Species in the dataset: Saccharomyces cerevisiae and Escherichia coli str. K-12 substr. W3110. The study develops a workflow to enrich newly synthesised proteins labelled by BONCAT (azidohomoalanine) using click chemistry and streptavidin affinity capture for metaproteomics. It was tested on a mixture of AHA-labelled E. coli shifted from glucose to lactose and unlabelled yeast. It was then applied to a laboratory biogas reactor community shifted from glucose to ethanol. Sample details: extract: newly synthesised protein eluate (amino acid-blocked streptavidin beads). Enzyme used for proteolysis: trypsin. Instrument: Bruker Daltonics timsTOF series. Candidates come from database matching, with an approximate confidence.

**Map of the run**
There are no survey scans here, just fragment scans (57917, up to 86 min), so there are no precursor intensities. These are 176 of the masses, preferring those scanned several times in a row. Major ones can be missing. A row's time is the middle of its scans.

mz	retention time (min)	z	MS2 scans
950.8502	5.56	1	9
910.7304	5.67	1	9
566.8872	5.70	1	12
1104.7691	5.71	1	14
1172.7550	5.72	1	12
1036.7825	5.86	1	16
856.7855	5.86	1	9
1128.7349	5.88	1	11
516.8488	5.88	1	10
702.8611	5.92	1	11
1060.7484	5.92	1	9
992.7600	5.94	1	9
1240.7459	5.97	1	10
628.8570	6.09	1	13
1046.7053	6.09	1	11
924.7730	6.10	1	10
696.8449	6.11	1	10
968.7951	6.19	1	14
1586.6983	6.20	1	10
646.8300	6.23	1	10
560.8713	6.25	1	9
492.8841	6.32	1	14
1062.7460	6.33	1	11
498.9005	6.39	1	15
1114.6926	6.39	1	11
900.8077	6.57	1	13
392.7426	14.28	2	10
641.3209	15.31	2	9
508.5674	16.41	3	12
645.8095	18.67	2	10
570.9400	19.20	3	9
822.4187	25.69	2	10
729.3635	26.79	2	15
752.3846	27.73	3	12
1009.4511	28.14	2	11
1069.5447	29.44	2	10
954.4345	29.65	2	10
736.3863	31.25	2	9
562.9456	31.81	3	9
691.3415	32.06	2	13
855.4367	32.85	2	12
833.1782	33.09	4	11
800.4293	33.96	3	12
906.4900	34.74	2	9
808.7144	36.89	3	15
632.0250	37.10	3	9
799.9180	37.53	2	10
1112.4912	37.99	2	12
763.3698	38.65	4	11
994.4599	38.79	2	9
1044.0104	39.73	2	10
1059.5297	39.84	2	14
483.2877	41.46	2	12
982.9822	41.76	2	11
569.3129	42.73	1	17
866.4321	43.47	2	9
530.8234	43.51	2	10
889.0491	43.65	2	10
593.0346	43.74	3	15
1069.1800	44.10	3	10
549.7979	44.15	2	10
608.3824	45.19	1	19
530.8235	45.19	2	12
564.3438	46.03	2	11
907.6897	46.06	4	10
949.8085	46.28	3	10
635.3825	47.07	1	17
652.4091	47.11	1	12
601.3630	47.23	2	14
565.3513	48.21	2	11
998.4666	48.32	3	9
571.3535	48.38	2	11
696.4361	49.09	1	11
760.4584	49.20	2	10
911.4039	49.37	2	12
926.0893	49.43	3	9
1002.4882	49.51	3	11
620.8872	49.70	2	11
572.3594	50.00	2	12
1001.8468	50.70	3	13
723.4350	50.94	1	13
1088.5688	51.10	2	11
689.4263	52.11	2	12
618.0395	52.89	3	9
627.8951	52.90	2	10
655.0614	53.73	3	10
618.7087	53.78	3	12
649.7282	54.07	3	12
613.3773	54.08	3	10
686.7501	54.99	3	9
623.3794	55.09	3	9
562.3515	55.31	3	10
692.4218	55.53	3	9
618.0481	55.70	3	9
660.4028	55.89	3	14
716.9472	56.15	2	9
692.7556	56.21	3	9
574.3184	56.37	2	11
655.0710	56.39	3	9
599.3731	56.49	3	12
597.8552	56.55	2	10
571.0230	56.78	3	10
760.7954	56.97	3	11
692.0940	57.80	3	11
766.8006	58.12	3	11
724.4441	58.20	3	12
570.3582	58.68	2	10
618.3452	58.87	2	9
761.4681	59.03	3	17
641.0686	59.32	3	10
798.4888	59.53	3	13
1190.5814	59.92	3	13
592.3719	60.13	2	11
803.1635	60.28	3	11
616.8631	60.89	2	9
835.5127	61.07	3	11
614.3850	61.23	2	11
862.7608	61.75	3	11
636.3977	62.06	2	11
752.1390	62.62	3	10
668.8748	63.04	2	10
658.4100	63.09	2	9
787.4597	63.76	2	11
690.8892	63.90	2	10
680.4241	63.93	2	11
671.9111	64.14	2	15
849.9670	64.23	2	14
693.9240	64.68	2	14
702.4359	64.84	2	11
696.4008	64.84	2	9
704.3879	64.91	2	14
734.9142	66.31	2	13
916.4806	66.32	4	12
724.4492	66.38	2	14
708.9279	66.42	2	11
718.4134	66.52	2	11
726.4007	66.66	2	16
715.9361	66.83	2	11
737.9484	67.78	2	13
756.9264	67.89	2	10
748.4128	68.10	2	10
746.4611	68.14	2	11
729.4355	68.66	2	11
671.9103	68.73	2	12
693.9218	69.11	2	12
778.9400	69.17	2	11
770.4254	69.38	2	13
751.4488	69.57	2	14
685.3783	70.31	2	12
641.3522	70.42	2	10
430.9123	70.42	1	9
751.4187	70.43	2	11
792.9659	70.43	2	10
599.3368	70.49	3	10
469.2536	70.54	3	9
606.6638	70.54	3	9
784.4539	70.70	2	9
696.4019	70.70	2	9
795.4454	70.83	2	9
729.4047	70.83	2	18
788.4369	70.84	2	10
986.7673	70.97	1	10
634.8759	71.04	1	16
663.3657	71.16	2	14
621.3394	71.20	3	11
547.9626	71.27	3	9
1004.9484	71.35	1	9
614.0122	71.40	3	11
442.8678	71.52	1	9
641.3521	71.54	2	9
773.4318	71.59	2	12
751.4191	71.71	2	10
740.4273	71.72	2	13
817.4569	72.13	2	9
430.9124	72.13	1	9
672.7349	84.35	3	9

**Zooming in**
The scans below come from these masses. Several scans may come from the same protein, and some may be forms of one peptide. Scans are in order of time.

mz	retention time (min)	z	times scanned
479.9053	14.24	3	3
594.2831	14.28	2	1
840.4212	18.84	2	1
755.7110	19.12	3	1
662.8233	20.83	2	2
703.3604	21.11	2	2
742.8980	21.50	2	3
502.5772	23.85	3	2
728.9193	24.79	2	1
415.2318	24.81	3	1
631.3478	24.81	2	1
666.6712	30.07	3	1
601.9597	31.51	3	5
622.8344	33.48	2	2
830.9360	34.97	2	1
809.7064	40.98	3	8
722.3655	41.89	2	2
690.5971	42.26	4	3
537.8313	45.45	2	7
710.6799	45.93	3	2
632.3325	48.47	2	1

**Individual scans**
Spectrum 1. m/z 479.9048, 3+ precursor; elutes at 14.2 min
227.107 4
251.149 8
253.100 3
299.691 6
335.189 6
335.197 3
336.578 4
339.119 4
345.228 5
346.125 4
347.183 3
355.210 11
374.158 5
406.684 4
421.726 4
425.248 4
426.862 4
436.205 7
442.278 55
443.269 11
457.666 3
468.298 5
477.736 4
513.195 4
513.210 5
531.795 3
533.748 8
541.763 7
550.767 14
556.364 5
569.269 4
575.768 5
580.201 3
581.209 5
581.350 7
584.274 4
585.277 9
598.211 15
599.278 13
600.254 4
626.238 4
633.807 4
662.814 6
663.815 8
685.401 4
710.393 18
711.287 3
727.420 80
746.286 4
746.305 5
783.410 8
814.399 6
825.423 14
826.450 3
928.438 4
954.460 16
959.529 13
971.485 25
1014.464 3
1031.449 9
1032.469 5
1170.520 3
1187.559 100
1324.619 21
Fragment ions: 442.278: y(4), 299.691: y(5)²⁺ +R, 727.420: y(6) +E, 421.726: y(7)²⁺ +D, 971.485: y(8) +E, 550.767: y(9)²⁺ +E, 1187.559: y(10) +S, 1324.619: y(11) +H, 662.814: y(11)²⁺, 251.149: b(2) +IH, 711.287: b(6), 425.248: y(4)-NH3, 581.350: y(5)-NH3, 710.393: y(6)-NH3, 355.210: y(6)-H2O²⁺, 825.423: y(7)-NH3, 954.460: y(8)-NH3, 477.736: y(8)-NH3²⁺, 541.763: y(9)-H2O²⁺, 585.277: y(10)-H2O²⁺, 346.125: int. SEE
Likeliest peptide: IHSEEDERPIGR
Assignment confidence: 0.99
Protein: DNA-directed RNA polymerase subunit alpha (rpoA, P0A7Z6)

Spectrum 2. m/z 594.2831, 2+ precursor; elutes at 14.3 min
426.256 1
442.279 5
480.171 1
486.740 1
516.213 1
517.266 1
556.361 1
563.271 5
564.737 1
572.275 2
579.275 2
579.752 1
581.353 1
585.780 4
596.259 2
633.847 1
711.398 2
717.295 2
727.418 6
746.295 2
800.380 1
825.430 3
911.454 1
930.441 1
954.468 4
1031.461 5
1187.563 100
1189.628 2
Fragment ions: 442.279: y(4), 727.418: y(6) +ER, 746.295: b(6), 581.353: y(5)-NH3, 825.430: y(7)-NH3, 954.468: y(8)-NH3, 585.780: precursor-NH3²⁺, 1187.563: precursor
Likeliest peptide: SEEDERPIGR
Assignment confidence: 0.60
Protein: DNA-directed RNA polymerase subunit alpha (rpoA, P0A7Z6), if the peptide is right

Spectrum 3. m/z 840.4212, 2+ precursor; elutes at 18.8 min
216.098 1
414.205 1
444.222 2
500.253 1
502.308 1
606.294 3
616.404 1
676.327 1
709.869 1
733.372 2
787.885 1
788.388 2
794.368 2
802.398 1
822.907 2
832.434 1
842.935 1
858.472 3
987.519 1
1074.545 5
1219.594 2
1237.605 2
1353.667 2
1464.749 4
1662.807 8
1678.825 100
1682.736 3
Fragment ions: 502.308: y(4), 858.472: y(7) +ENL, 987.519: y(8) +E, 1074.545: y(9) +S, 1237.605: y(10) +Y, 676.327: y(11)²⁺ +N, 1464.749: y(12) +L, 216.098: b(2) +SQ, 606.294: b(5) +LNY, 1219.594: y(10)-H2O, 787.885: y(13)-H2O²⁺, 788.388: y(13)-NH3²⁺
Likeliest peptide: SQLNYSEENLKQAR
Assignment confidence: 0.99
Protein: Cysteine--tRNA ligase (cysS, Q8XCT9)

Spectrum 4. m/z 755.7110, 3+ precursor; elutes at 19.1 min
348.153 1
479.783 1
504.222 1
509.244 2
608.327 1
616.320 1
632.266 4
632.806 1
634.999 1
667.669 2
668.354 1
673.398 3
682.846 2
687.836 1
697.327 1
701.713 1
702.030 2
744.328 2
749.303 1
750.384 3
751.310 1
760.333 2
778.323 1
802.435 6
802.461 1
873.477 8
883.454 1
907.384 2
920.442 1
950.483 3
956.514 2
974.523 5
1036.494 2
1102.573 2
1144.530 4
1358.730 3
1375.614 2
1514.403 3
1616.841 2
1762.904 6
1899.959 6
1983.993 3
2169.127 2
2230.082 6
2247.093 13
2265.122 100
Fragment ions: 673.398: y(6), 802.435: y(7) +E, 873.477: y(8) +A, 974.523: y(9) +T, 1102.573: y(10) +Q, 1358.730: y(12) +KQ, 1762.904: y(15) +EQF, 1899.959: y(16) +H, 950.483: y(16)²⁺, 667.669: y(17)³⁺ +T, 632.266: b(5), 907.384: b(7) +QF, 956.514: y(9)-H2O, 1616.841: y(14)-NH3, 1983.993: y(17)-NH3, 348.153: b(3)-H2O, 509.244: b(8)-H2O²⁺, 1375.614: b(11)-NH3, 2265.122: precursor
Likeliest peptide: YTTHEQFKQQTAESQAVIR
Assignment confidence: 0.99
Protein: D-ribose pyranase (rbsD, Q8XAW8)

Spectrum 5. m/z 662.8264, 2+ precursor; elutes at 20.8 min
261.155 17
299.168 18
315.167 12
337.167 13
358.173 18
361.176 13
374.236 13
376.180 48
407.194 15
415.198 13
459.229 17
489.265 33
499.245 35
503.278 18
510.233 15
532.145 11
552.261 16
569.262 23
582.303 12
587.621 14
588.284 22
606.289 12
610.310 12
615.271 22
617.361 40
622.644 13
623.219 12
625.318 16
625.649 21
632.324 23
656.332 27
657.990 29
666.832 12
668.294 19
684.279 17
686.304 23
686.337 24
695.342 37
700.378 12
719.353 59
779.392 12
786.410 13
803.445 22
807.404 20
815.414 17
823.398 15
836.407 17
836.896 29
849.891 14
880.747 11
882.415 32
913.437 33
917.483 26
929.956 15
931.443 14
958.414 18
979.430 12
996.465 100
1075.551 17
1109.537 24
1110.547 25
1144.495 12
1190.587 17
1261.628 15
Compared with scan 3, the neutral mass is about 355.19 Da lighter. Shared peaks include that scan's b(5). Moved by the same mass: that scan's y(7) to 503.278 (y(4) here), y(8) to 632.324 (y(5) here), y(9) to 719.353 (y(6) here), y(10) to 882.415 (y(7) here), y(12) to 1109.537 (y(9) here).
Fragment ions: 374.236: y(3) +NLK, 503.278: y(4) +E, 632.324: y(5) +E, 719.353: y(6) +S, 882.415: y(7) +Y, 996.465: y(8) +N, 1109.537: y(9) +L, 606.289: b(5), 979.430: y(8)-NH3, 610.310: y(10)-H2O²⁺, 588.284: b(5)-H2O, 1110.547: y(9) 13C
Likeliest peptide: SQLNYSEENLK
Assignment confidence: 0.90
Protein: Cysteine--tRNA ligase (cysS, Q8XCT9)
Probably co-isolated: NLADGKGAADGTNWKIDNK, 3+, precursor 663.33. Ions: 261.155: y(2), 299.168: b(3), 376.180: y(3), 489.265: y(4), 617.361: y(5), 656.332: b(7), 913.437: b(10), 917.483: y(7), 1075.551: y(9)

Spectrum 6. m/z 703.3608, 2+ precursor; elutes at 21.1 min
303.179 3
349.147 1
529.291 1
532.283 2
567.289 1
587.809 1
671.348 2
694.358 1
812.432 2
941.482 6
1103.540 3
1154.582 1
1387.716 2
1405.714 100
Fragment ions: 303.179: y(2) +QR, 529.291: y(9)²⁺, 349.147: b(3) +AYN, 1103.540: b(10), 812.432: y(7)-NH3, 941.482: y(8)-NH3, 1154.582: y(10)-NH3, 694.358: precursor-H2O²⁺, 1405.714: precursor
Likeliest peptide: AYNVEAARVEQR
Assignment confidence: 0.60
Protein: DNA-directed RNA polymerase subunit alpha (rpoA, P0A7Z6), if the peptide is right

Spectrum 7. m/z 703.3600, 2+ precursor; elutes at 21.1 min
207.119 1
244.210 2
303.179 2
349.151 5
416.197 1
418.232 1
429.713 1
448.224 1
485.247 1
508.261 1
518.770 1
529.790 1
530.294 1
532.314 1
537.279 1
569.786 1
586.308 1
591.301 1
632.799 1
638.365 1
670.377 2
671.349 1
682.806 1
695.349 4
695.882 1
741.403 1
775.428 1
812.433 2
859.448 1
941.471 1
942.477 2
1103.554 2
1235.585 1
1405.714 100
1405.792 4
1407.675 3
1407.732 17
Fragment ions: 303.179: y(2) +QR, 586.308: y(10)²⁺, 349.151: b(3) +AYN, 448.224: b(4) +V, 1103.554: b(10), 741.403: y(6)-NH3, 812.433: y(7)-NH3, 941.471: y(8)-NH3, 429.713: b(8)-NH3²⁺
Likeliest peptide: AYNVEAARVEQR
Assignment confidence: 0.85
Protein: DNA-directed RNA polymerase subunit alpha (rpoA, P0A7Z6)

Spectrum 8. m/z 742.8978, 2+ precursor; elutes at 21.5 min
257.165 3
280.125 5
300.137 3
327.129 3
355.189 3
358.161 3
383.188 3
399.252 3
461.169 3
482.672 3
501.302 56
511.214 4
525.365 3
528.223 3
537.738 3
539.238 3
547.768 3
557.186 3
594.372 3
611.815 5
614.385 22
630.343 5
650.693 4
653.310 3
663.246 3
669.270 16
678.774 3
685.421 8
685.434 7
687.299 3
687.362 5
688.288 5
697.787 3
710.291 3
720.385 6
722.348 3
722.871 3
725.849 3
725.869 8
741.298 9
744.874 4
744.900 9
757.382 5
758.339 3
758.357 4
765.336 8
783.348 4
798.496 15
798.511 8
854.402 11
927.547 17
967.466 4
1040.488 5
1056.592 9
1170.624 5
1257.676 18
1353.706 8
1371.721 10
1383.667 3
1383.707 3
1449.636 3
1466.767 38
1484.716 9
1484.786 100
Fragment ions: 501.302: y(4), 614.385: y(5) +L, 685.421: y(6) +A, 798.511: y(7) +L, 927.547: y(8) +E, 1056.592: y(9) +E, 1170.624: y(10) +N, 1257.676: y(11) +S, 1371.721: y(12) +N, 687.299: b(6), 1353.706: y(12)-H2O, 783.348: b(7)-NH3, 854.402: b(8)-NH3, 967.466: b(9)-NH3, 1484.786: precursor
Likeliest peptide: INSNEELALPKEK
Assignment confidence: 0.99
Protein: S-ribosylhomocysteine lyase (luxS, Q8X902)

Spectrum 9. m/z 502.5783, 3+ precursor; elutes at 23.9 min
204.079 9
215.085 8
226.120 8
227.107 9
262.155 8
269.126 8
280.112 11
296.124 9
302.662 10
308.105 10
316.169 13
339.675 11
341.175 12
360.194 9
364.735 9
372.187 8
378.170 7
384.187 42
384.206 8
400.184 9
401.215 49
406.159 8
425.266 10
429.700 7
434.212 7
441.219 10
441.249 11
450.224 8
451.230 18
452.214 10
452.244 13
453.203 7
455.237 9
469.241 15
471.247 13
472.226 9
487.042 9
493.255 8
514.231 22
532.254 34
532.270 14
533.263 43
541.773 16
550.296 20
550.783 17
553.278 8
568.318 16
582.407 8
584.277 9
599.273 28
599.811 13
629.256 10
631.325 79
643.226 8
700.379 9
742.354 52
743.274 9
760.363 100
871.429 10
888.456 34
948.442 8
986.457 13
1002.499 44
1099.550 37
Fragment ions: 401.215: y(3) +PER, 532.254: y(4) +M, 631.325: y(5) +V, 316.169: y(5)²⁺, 760.363: y(6) +E, 888.456: y(7) +K, 1002.499: y(8) +N, 1099.550: y(9) +P, 599.811: y(10)²⁺ +V, 308.105: b(2) +FC[Carbamidomethyl], 384.187: y(3)-NH3, 742.354: y(6)-H2O, 871.429: y(7)-NH3, 541.773: y(9)-NH3²⁺, 429.700: b(7)-NH3²⁺, 280.112: a(2), 372.187: int. NKE, 469.241: int. PNKE
Likeliest peptide: FC[Carbamidomethyl]VPNKEVMPER
Assignment confidence: 0.99
Protein: S-ribosylhomocysteine lyase (luxS, Q8X902)

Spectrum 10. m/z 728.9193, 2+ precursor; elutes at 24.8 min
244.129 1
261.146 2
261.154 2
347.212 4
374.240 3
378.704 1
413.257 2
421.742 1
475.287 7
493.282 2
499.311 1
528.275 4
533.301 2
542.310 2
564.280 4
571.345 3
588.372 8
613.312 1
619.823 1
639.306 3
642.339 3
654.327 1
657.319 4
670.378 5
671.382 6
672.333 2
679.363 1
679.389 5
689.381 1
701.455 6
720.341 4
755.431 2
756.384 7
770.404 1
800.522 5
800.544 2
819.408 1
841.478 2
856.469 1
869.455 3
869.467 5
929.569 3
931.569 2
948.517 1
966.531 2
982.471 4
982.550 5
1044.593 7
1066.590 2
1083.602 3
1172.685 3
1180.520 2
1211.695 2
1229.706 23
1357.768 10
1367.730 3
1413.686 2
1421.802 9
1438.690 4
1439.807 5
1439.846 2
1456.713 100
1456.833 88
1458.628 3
Fragment ions: 261.154: y(2) +NK, 374.240: y(3) +L, 475.287: y(4) +T, 588.372: y(5) +L, 701.455: y(6) +I, 800.522: y(7) +V, 929.569: y(8) +E, 1044.593: y(9) +D, 1172.685: y(10) +K, 1229.706: y(11) +G, 1357.768: y(12) +Q, 679.389: y(12)²⁺, 413.257: b(4), 528.275: b(5) +D, 657.319: b(6) +E, 756.384: b(7) +V, 378.704: b(7)²⁺, 869.467: b(8) +I, 982.550: b(9) +L, 1083.602: b(10) +T, 542.310: b(10)²⁺, 244.129: y(2)-NH3, 571.345: y(5)-NH3, 1211.695: y(11)-H2O, 670.378: y(12)-H2O²⁺, 639.306: b(6)-H2O, 1066.590: b(10)-NH3, 533.301: b(10)-H2O²⁺, 841.478: a(8), 1456.833: precursor
Likeliest peptide: VQGKDEVILTLNK
Assignment confidence: 0.99
Protein: DNA-directed RNA polymerase subunit alpha (rpoA, P0A7Z6)

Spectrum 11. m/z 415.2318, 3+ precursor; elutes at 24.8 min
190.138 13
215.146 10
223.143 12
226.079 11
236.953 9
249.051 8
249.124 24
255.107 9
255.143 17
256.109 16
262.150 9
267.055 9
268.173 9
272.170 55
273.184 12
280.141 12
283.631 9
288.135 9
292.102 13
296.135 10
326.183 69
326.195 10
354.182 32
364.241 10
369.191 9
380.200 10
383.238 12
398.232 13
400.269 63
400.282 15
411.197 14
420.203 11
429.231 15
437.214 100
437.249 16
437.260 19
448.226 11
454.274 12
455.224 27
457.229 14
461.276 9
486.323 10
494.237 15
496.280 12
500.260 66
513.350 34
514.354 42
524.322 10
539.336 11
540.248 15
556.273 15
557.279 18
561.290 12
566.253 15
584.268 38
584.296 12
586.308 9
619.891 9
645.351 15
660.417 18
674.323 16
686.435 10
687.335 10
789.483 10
Fragment ions: 272.170: y(2) +PR, 400.269: y(3) +K, 513.350: y(4) +L, 660.417: y(5) +F, 455.224: b(5), 584.268: b(6) +E, 255.143: y(2)-NH3, 383.238: y(3)-NH3, 255.107: b(3)-H2O, 354.182: b(4)-H2O, 437.214: b(5)-H2O, 566.253: b(6)-H2O, 556.273: a(6)
Likeliest peptide: QGSVT[Dehydrated]EFLKPR
Assignment confidence: 0.50
Also possible: QGSVTE[Dehydrated]FLKPR (confidence 0.25); QGS[Dehydrated]VTEFLKPR (confidence 0.15)
Same sequence; the site is what is uncertain.
Protein: DNA-directed RNA polymerase subunit alpha (rpoA, P0A7Z6)

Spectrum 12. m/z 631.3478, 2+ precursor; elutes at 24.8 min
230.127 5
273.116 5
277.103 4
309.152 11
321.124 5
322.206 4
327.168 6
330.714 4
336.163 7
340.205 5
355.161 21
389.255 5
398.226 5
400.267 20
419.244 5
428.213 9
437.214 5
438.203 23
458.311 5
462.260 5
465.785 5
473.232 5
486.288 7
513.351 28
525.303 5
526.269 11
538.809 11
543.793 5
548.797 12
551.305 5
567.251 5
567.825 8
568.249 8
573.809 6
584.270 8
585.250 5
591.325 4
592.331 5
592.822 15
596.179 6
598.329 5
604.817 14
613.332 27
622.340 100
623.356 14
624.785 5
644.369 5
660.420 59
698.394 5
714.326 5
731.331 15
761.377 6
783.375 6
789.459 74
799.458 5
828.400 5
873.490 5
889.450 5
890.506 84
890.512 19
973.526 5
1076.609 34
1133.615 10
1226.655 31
Fragment ions: 400.267: y(3) +KPR, 513.351: y(4) +L, 660.420: y(5) +F, 330.714: y(5)²⁺, 789.459: y(6) +E, 890.512: y(7) +T, 1076.609: y(9) +SV, 538.809: y(9)²⁺, 1133.615: y(10) +G, 273.116: b(3) +QGS, 473.232: b(5) +VT, 322.206: y(5)-NH3²⁺, 873.490: y(7)-NH3, 486.288: y(8)-H2O²⁺, 355.161: b(4)-NH3, 584.270: b(6)-H2O, 585.250: b(6)-NH3, 731.331: b(7)-H2O, 622.340: precursor-H2O²⁺, 389.255: int. FLK
Likeliest peptide: QGSVTEFLKPR
Assignment confidence: 0.99
Protein: DNA-directed RNA polymerase subunit alpha (rpoA, P0A7Z6)

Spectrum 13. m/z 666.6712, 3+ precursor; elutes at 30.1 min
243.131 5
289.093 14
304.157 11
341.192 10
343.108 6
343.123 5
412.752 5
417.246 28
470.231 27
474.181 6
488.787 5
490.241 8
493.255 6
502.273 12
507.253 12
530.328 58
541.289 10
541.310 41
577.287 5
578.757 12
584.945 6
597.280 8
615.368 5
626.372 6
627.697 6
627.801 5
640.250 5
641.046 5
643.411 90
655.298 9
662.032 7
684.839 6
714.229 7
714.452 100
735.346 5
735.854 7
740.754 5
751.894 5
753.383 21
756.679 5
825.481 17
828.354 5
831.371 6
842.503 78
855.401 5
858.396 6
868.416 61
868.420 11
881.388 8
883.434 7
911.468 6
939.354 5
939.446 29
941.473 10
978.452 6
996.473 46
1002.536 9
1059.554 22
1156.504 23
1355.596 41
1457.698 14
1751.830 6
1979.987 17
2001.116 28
Fragment ions: 304.157: y(2) +ER, 417.246: y(3) +I, 530.328: y(4) +L, 643.411: y(5) +L, 714.452: y(6) +A, 842.503: y(7) +Q, 1002.536: y(8) +C[Carbamidomethyl], 1059.554: y(9) +G, 1457.698: y(13), 341.192: b(3) +RPS, 541.310: b(5) +LS, 753.383: b(7) +PD, 868.416: b(8) +D, 939.446: b(9) +A, 470.231: b(9)²⁺, 996.473: b(10) +G, 1156.504: b(11) +C[Carbamidomethyl], 578.757: b(11)²⁺, 1355.596: b(13) +QA, 825.481: y(7)-NH3, 412.752: y(7)-H2O²⁺, 493.255: y(8)-NH3²⁺, 978.452: b(10)-H2O, 243.131: int. IE, 289.093: int. C[Carbamidomethyl]Q
Likeliest peptide: RPSLSPDDAGC[Carbamidomethyl]QALLIER
Assignment confidence: 0.99
Protein: Succinyl-diaminopimelate desuccinylase (dapE, Q8XBE0)

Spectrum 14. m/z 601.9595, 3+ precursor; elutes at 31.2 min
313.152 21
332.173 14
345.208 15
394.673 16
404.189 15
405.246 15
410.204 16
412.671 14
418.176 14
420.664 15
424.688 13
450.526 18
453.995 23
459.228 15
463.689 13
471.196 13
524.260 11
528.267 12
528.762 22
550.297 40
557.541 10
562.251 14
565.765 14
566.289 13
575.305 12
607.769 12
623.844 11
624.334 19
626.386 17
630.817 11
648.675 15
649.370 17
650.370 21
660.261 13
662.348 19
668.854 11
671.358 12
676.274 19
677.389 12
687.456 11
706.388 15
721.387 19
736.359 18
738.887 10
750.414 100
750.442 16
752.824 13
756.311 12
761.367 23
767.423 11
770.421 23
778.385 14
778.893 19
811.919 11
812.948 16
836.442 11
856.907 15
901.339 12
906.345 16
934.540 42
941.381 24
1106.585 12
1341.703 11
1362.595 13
Fragment ions: 550.297: y(4), 649.370: y(5) +V, 750.414: y(6) +T, 934.540: y(8) +AI, 1106.585: y(10) +GD, 721.387: y(13)²⁺ +TPH, 778.385: y(14)²⁺ +N, 941.381: b(9), 471.196: b(9)²⁺, 662.348: y(12)-NH3²⁺, 313.152: int. NTP, 778.893: y(14)²⁺ 13C
Likeliest peptide: TM[Oxidation]NTPHGDAITVFDLR
Assignment confidence: 0.99
Protein: S-ribosylhomocysteine lyase (luxS, Q8X902)

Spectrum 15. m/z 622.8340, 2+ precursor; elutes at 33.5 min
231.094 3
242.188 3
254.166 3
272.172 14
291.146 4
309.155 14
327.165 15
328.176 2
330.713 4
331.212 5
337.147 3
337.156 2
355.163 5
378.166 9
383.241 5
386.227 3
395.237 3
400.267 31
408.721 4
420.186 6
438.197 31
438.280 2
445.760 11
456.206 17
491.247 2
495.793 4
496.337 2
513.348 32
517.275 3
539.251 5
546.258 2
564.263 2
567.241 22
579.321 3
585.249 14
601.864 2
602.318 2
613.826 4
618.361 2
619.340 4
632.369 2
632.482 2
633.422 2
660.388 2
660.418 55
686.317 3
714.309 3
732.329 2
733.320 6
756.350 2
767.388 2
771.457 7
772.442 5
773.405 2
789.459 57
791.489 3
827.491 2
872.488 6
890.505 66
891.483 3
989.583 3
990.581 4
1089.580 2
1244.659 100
Against scan 12, this peptide measures about 17.03 Da lighter. Shared peaks include scan 12's y(3), y(4), y(5), y(5)²⁺, y(6) and y(7). Shifted by that mass: scan 12's b(5) to 456.206.
Fragment ions: 272.172: y(2) +PR, 400.267: y(3) +K, 513.348: y(4) +L, 660.418: y(5) +F, 330.713: y(5)²⁺, 789.459: y(6) +E, 395.237: y(6)²⁺, 890.505: y(7) +T, 445.760: y(7)²⁺, 989.583: y(8) +V, 355.163: b(4), 456.206: b(5) +T, 585.249: b(6) +E, 732.329: b(7) +F, 383.241: y(3)-NH3, 771.457: y(6)-H2O, 772.442: y(6)-NH3, 386.227: y(6)-H2O²⁺, 872.488: y(7)-H2O, 337.147: b(4)-H2O, 438.197: b(5)-H2O, 567.241: b(6)-H2O, 714.309: b(7)-H2O, 327.165: a(4), 613.826: precursor-H2O²⁺, 1244.659: precursor, 242.188: int. LK, 378.166: int. TEF, 491.247: int. TEFL
Likeliest peptide: [Gln->pyro-Glu]-QGSVTEFLKPR
Assignment confidence: 0.99
Protein: DNA-directed RNA polymerase subunit alpha (rpoA, P0A7Z6)

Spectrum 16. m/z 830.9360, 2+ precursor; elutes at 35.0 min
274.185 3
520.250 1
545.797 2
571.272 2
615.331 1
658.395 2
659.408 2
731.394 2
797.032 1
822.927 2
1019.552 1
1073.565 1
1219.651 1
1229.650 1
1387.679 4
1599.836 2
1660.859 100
Fragment ions: 274.185: y(2) +VR, 658.395: y(5) +LRD, 1019.552: y(8) +FVD, 545.797: y(9)²⁺ +A, 1219.651: y(10) +E, 571.272: b(5), 1387.679: b(12), 1073.565: y(9)-NH3, 1660.859: precursor
Likeliest peptide: AEQLEAFVDLRDVR
Assignment confidence: 0.90
Protein: DNA-directed RNA polymerase subunit alpha (rpoA, P0A7Z6)

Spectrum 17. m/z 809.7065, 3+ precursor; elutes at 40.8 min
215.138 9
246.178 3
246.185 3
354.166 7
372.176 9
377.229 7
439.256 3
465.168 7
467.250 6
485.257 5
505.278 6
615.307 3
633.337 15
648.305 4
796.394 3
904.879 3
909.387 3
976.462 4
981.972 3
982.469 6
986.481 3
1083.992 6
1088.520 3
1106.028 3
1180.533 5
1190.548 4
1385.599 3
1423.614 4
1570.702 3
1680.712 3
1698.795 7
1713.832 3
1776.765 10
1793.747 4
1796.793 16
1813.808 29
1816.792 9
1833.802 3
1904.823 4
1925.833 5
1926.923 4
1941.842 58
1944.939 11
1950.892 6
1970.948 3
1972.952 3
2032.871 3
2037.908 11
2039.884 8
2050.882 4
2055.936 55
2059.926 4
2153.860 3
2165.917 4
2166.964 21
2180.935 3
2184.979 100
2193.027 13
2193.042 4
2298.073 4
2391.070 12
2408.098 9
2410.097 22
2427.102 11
Fragment ions: 2055.936: y(18), 2184.979: y(19) +E, 2298.073: y(20) +I, 372.176: b(3) +EIE, 1950.892: b(17), 2037.908: b(18) +S, 2166.964: b(19) +E, 1083.992: b(19)²⁺, 354.166: b(3)-H2O, 215.138: a(2), 2427.102: precursor
Likeliest peptide: EIEAIPDTKSM[Oxidation]YIPC[Carbamidomethyl]EGSENK
Assignment confidence: 0.30
Also possible: FNQGDYFAAVEDKNHSENVSR (confidence 0.10); EIEIAPDTKSM[Oxidation]YIPC[Carbamidomethyl]EGSENK (confidence 0.10)
Protein: Telomere length regulator protein RIF1 (RIF1, P29539, Saccharomyces cerevisiae), if the peptide is right

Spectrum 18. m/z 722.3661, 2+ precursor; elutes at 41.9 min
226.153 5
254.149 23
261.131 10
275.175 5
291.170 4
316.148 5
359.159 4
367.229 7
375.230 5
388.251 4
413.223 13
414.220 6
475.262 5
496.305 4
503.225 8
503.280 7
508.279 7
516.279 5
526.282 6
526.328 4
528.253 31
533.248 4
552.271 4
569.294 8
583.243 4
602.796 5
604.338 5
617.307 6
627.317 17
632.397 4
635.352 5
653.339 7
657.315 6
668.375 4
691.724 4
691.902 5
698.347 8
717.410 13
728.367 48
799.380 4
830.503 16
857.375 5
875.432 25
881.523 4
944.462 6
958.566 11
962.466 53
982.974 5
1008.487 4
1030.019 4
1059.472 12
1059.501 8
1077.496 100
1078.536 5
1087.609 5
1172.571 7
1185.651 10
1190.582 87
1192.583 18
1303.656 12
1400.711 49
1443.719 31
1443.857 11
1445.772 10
Fragment ions: 413.223: y(3) +HTR, 528.253: y(4) +D, 627.317: y(5) +V, 728.367: y(6) +T, 875.432: y(7) +F, 962.466: y(8) +S, 1077.496: y(9) +D, 1190.582: y(10) +L, 1303.656: y(11) +L, 254.149: b(2) +[Carbamyl]-PL, 367.229: b(3) +L, 569.294: b(5) +DS, 944.462: y(8)-H2O, 1059.472: y(9)-H2O, 1172.571: y(10)-H2O, 698.347: b(6)-H2O, 226.153: a(2), 1443.719: precursor, 316.148: int. LDS
Likeliest peptide: [Carbamyl]-PLLDSFTVDHTR
Assignment confidence: 0.80
Protein: S-ribosylhomocysteine lyase (luxS, Q8X902), if the peptide is right

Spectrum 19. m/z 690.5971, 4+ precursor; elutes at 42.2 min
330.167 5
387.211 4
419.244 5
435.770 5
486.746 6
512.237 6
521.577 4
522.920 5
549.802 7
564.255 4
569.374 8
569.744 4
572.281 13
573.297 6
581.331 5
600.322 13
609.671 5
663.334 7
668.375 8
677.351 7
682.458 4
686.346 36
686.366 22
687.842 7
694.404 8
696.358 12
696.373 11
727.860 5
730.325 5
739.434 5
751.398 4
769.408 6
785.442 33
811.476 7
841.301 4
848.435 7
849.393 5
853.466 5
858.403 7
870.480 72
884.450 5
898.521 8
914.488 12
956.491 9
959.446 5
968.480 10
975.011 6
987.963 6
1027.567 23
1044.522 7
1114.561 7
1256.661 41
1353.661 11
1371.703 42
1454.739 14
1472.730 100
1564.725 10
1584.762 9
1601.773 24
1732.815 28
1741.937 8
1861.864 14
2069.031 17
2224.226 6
Fragment ions: 387.211: y(6)²⁺, 870.480: y(7) +P, 549.802: y(9)²⁺ +ID, 600.322: y(10)²⁺ +T, 1256.661: y(11) +G, 1371.703: y(12) +N[Deamidated], 686.346: y(12)²⁺, 1472.730: y(13) +T, 1601.773: y(14) +E, 1732.815: y(15) +M, 1861.864: y(16) +E, 987.963: y(17)²⁺ +I, 848.435: y(22)³⁺, 330.167: b(3) +TDL, 573.297: b(5) +DK, 686.366: b(6) +L, 785.442: b(7) +V, 898.521: b(8) +I, 1027.567: b(9) +E, 853.466: y(7)-NH3, 968.480: y(8)-NH3, 1353.661: y(12)-H2O, 677.351: y(12)-H2O²⁺, 1454.739: y(13)-H2O, 727.860: y(13)-H2O²⁺, 1584.762: y(14)-NH3, 858.403: y(15)-NH3²⁺
Likeliest peptide: TDLDKLVIEMETN[Deamidated]GTIDPEEAIRR
Assignment confidence: 0.98
Protein: DNA-directed RNA polymerase subunit alpha (rpoA, P0A7Z6)

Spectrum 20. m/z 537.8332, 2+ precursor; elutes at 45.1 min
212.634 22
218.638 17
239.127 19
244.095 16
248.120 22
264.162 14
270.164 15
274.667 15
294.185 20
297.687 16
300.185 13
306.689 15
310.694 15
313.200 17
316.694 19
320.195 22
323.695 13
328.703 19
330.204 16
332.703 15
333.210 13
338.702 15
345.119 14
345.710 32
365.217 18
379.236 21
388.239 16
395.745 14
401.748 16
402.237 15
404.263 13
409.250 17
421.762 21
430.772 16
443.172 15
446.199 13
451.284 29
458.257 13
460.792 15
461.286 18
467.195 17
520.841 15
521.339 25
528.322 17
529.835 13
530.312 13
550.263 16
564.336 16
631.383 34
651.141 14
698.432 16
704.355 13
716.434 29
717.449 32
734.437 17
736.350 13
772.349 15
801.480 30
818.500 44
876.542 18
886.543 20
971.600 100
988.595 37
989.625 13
Fragment ions: no assignments
Likeliest peptide: not identified

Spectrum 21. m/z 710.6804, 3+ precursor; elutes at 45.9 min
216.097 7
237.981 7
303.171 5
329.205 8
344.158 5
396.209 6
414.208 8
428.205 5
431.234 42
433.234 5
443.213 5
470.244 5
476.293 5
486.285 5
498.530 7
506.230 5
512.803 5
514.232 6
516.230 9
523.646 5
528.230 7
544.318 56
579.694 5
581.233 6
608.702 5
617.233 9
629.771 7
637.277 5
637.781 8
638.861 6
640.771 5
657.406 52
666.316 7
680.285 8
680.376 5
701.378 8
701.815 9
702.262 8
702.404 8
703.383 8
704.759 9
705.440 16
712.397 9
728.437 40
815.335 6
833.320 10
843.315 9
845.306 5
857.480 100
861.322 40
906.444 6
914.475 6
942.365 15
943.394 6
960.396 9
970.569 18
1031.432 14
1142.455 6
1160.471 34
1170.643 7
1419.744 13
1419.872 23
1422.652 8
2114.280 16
Fragment ions: 431.234: y(3) +QQR, 544.318: y(4) +I, 657.406: y(5) +L, 329.205: y(5)²⁺, 728.437: y(6) +A, 857.480: y(7) +E, 970.569: y(8) +I, 1170.643: y(10) +AE, 216.097: b(3) +SGA, 344.158: b(4) +Q, 861.322: b(9), 960.396: b(10) +V, 1031.432: b(11) +A, 1160.471: b(12) +E, 414.208: y(3)-NH3, 843.315: b(9)-H2O, 942.365: b(10)-H2O, 1142.455: b(12)-H2O, 443.213: int. AEIE
Likeliest peptide: SGAQADDSEVAEIEALIQQR
Assignment confidence: 0.99
Protein: Cysteine--tRNA ligase (cysS, Q8XCT9)

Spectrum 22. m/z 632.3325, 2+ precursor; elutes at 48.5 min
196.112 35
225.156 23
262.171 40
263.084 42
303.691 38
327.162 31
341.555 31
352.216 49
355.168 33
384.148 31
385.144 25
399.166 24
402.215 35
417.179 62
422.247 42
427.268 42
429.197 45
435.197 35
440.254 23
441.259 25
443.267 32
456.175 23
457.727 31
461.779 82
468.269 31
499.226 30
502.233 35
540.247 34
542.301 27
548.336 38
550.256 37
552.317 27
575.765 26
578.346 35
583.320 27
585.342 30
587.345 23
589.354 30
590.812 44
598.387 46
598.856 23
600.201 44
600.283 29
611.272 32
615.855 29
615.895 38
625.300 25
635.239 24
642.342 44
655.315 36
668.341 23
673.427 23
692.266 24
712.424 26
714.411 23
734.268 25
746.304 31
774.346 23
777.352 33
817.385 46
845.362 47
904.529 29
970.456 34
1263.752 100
Fragment ions: 642.342: y(6)-NH3
Likeliest peptide: EFQSLANIVN[Deamidated]K
Assignment confidence: 0.15
Also possible: EFQ[Deamidated]SLANIVNK (confidence 0.10)
Same sequence; the site is what is uncertain.
Protein: Telomere length regulator protein RIF1 (RIF1, P29539, Saccharomyces cerevisiae), if the peptide is right

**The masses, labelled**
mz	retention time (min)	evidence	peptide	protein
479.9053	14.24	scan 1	IHSEEDERPIGR	rpoA
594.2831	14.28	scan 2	SEEDERPIGR (uncertain)	rpoA, if the peptide is right
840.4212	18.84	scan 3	SQLNYSEENLKQAR	cysS
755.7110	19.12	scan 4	YTTHEQFKQQTAESQAVIR	rbsD
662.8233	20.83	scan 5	SQLNYSEENLK	cysS
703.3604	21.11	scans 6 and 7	AYNVEAARVEQR	rpoA
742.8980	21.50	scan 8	INSNEELALPKEK	luxS
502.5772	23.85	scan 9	FC[Carbamidomethyl]VPNKEVMPER	luxS
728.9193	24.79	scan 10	VQGKDEVILTLNK	rpoA
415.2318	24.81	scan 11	QGSVT[Dehydrated]EFLKPR (site uncertain)	rpoA
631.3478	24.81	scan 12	QGSVTEFLKPR	rpoA
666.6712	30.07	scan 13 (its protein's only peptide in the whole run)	RPSLSPDDAGC[Carbamidomethyl]QALLIER	dapE (rests on one peptide)
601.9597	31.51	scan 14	TM[Oxidation]NTPHGDAITVFDLR	luxS
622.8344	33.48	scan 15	[Gln->pyro-Glu]-QGSVTEFLKPR	rpoA
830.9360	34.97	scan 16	AEQLEAFVDLRDVR	rpoA
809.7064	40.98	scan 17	EIEAIPDTKSM[Oxidation]YIPC[Carbamidomethyl]EGSENK (only a guess)	RIF1, if the peptide is right
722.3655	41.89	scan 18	[Carbamyl]-PLLDSFTVDHTR (uncertain)	luxS, if the peptide is right
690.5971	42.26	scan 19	TDLDKLVIEMETN[Deamidated]GTIDPEEAIRR	rpoA
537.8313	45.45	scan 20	unknown	-
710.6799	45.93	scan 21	SGAQADDSEVAEIEALIQQR	cysS
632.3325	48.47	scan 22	EFQSLANIVN[Deamidated]K (only a guess)	RIF1, if the peptide is right

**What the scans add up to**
- Scans 1, 7, 10, 11, 12, 15, 16 and 19: 6 peptides of DNA-directed RNA polymerase subunit alpha (rpoA, P0A7Z6). These scans cover residues 2-12, 92-104, 159-170, 184-219 and 225-238 of its 329 residues. Scans 2 and 6 may belong here too.
- Scans 3, 5 and 21: 3 peptides of Cysteine--tRNA ligase (cysS, Q8XCT9). These scans cover residues 300-313 and 404-423 of its 461 residues.
- Scans 8, 9 and 14: 3 peptides of S-ribosylhomocysteine lyase (luxS, Q8X902). These scans cover residues 24-51 and 153-165 of its 171 residues. Scan 18 may belong here too.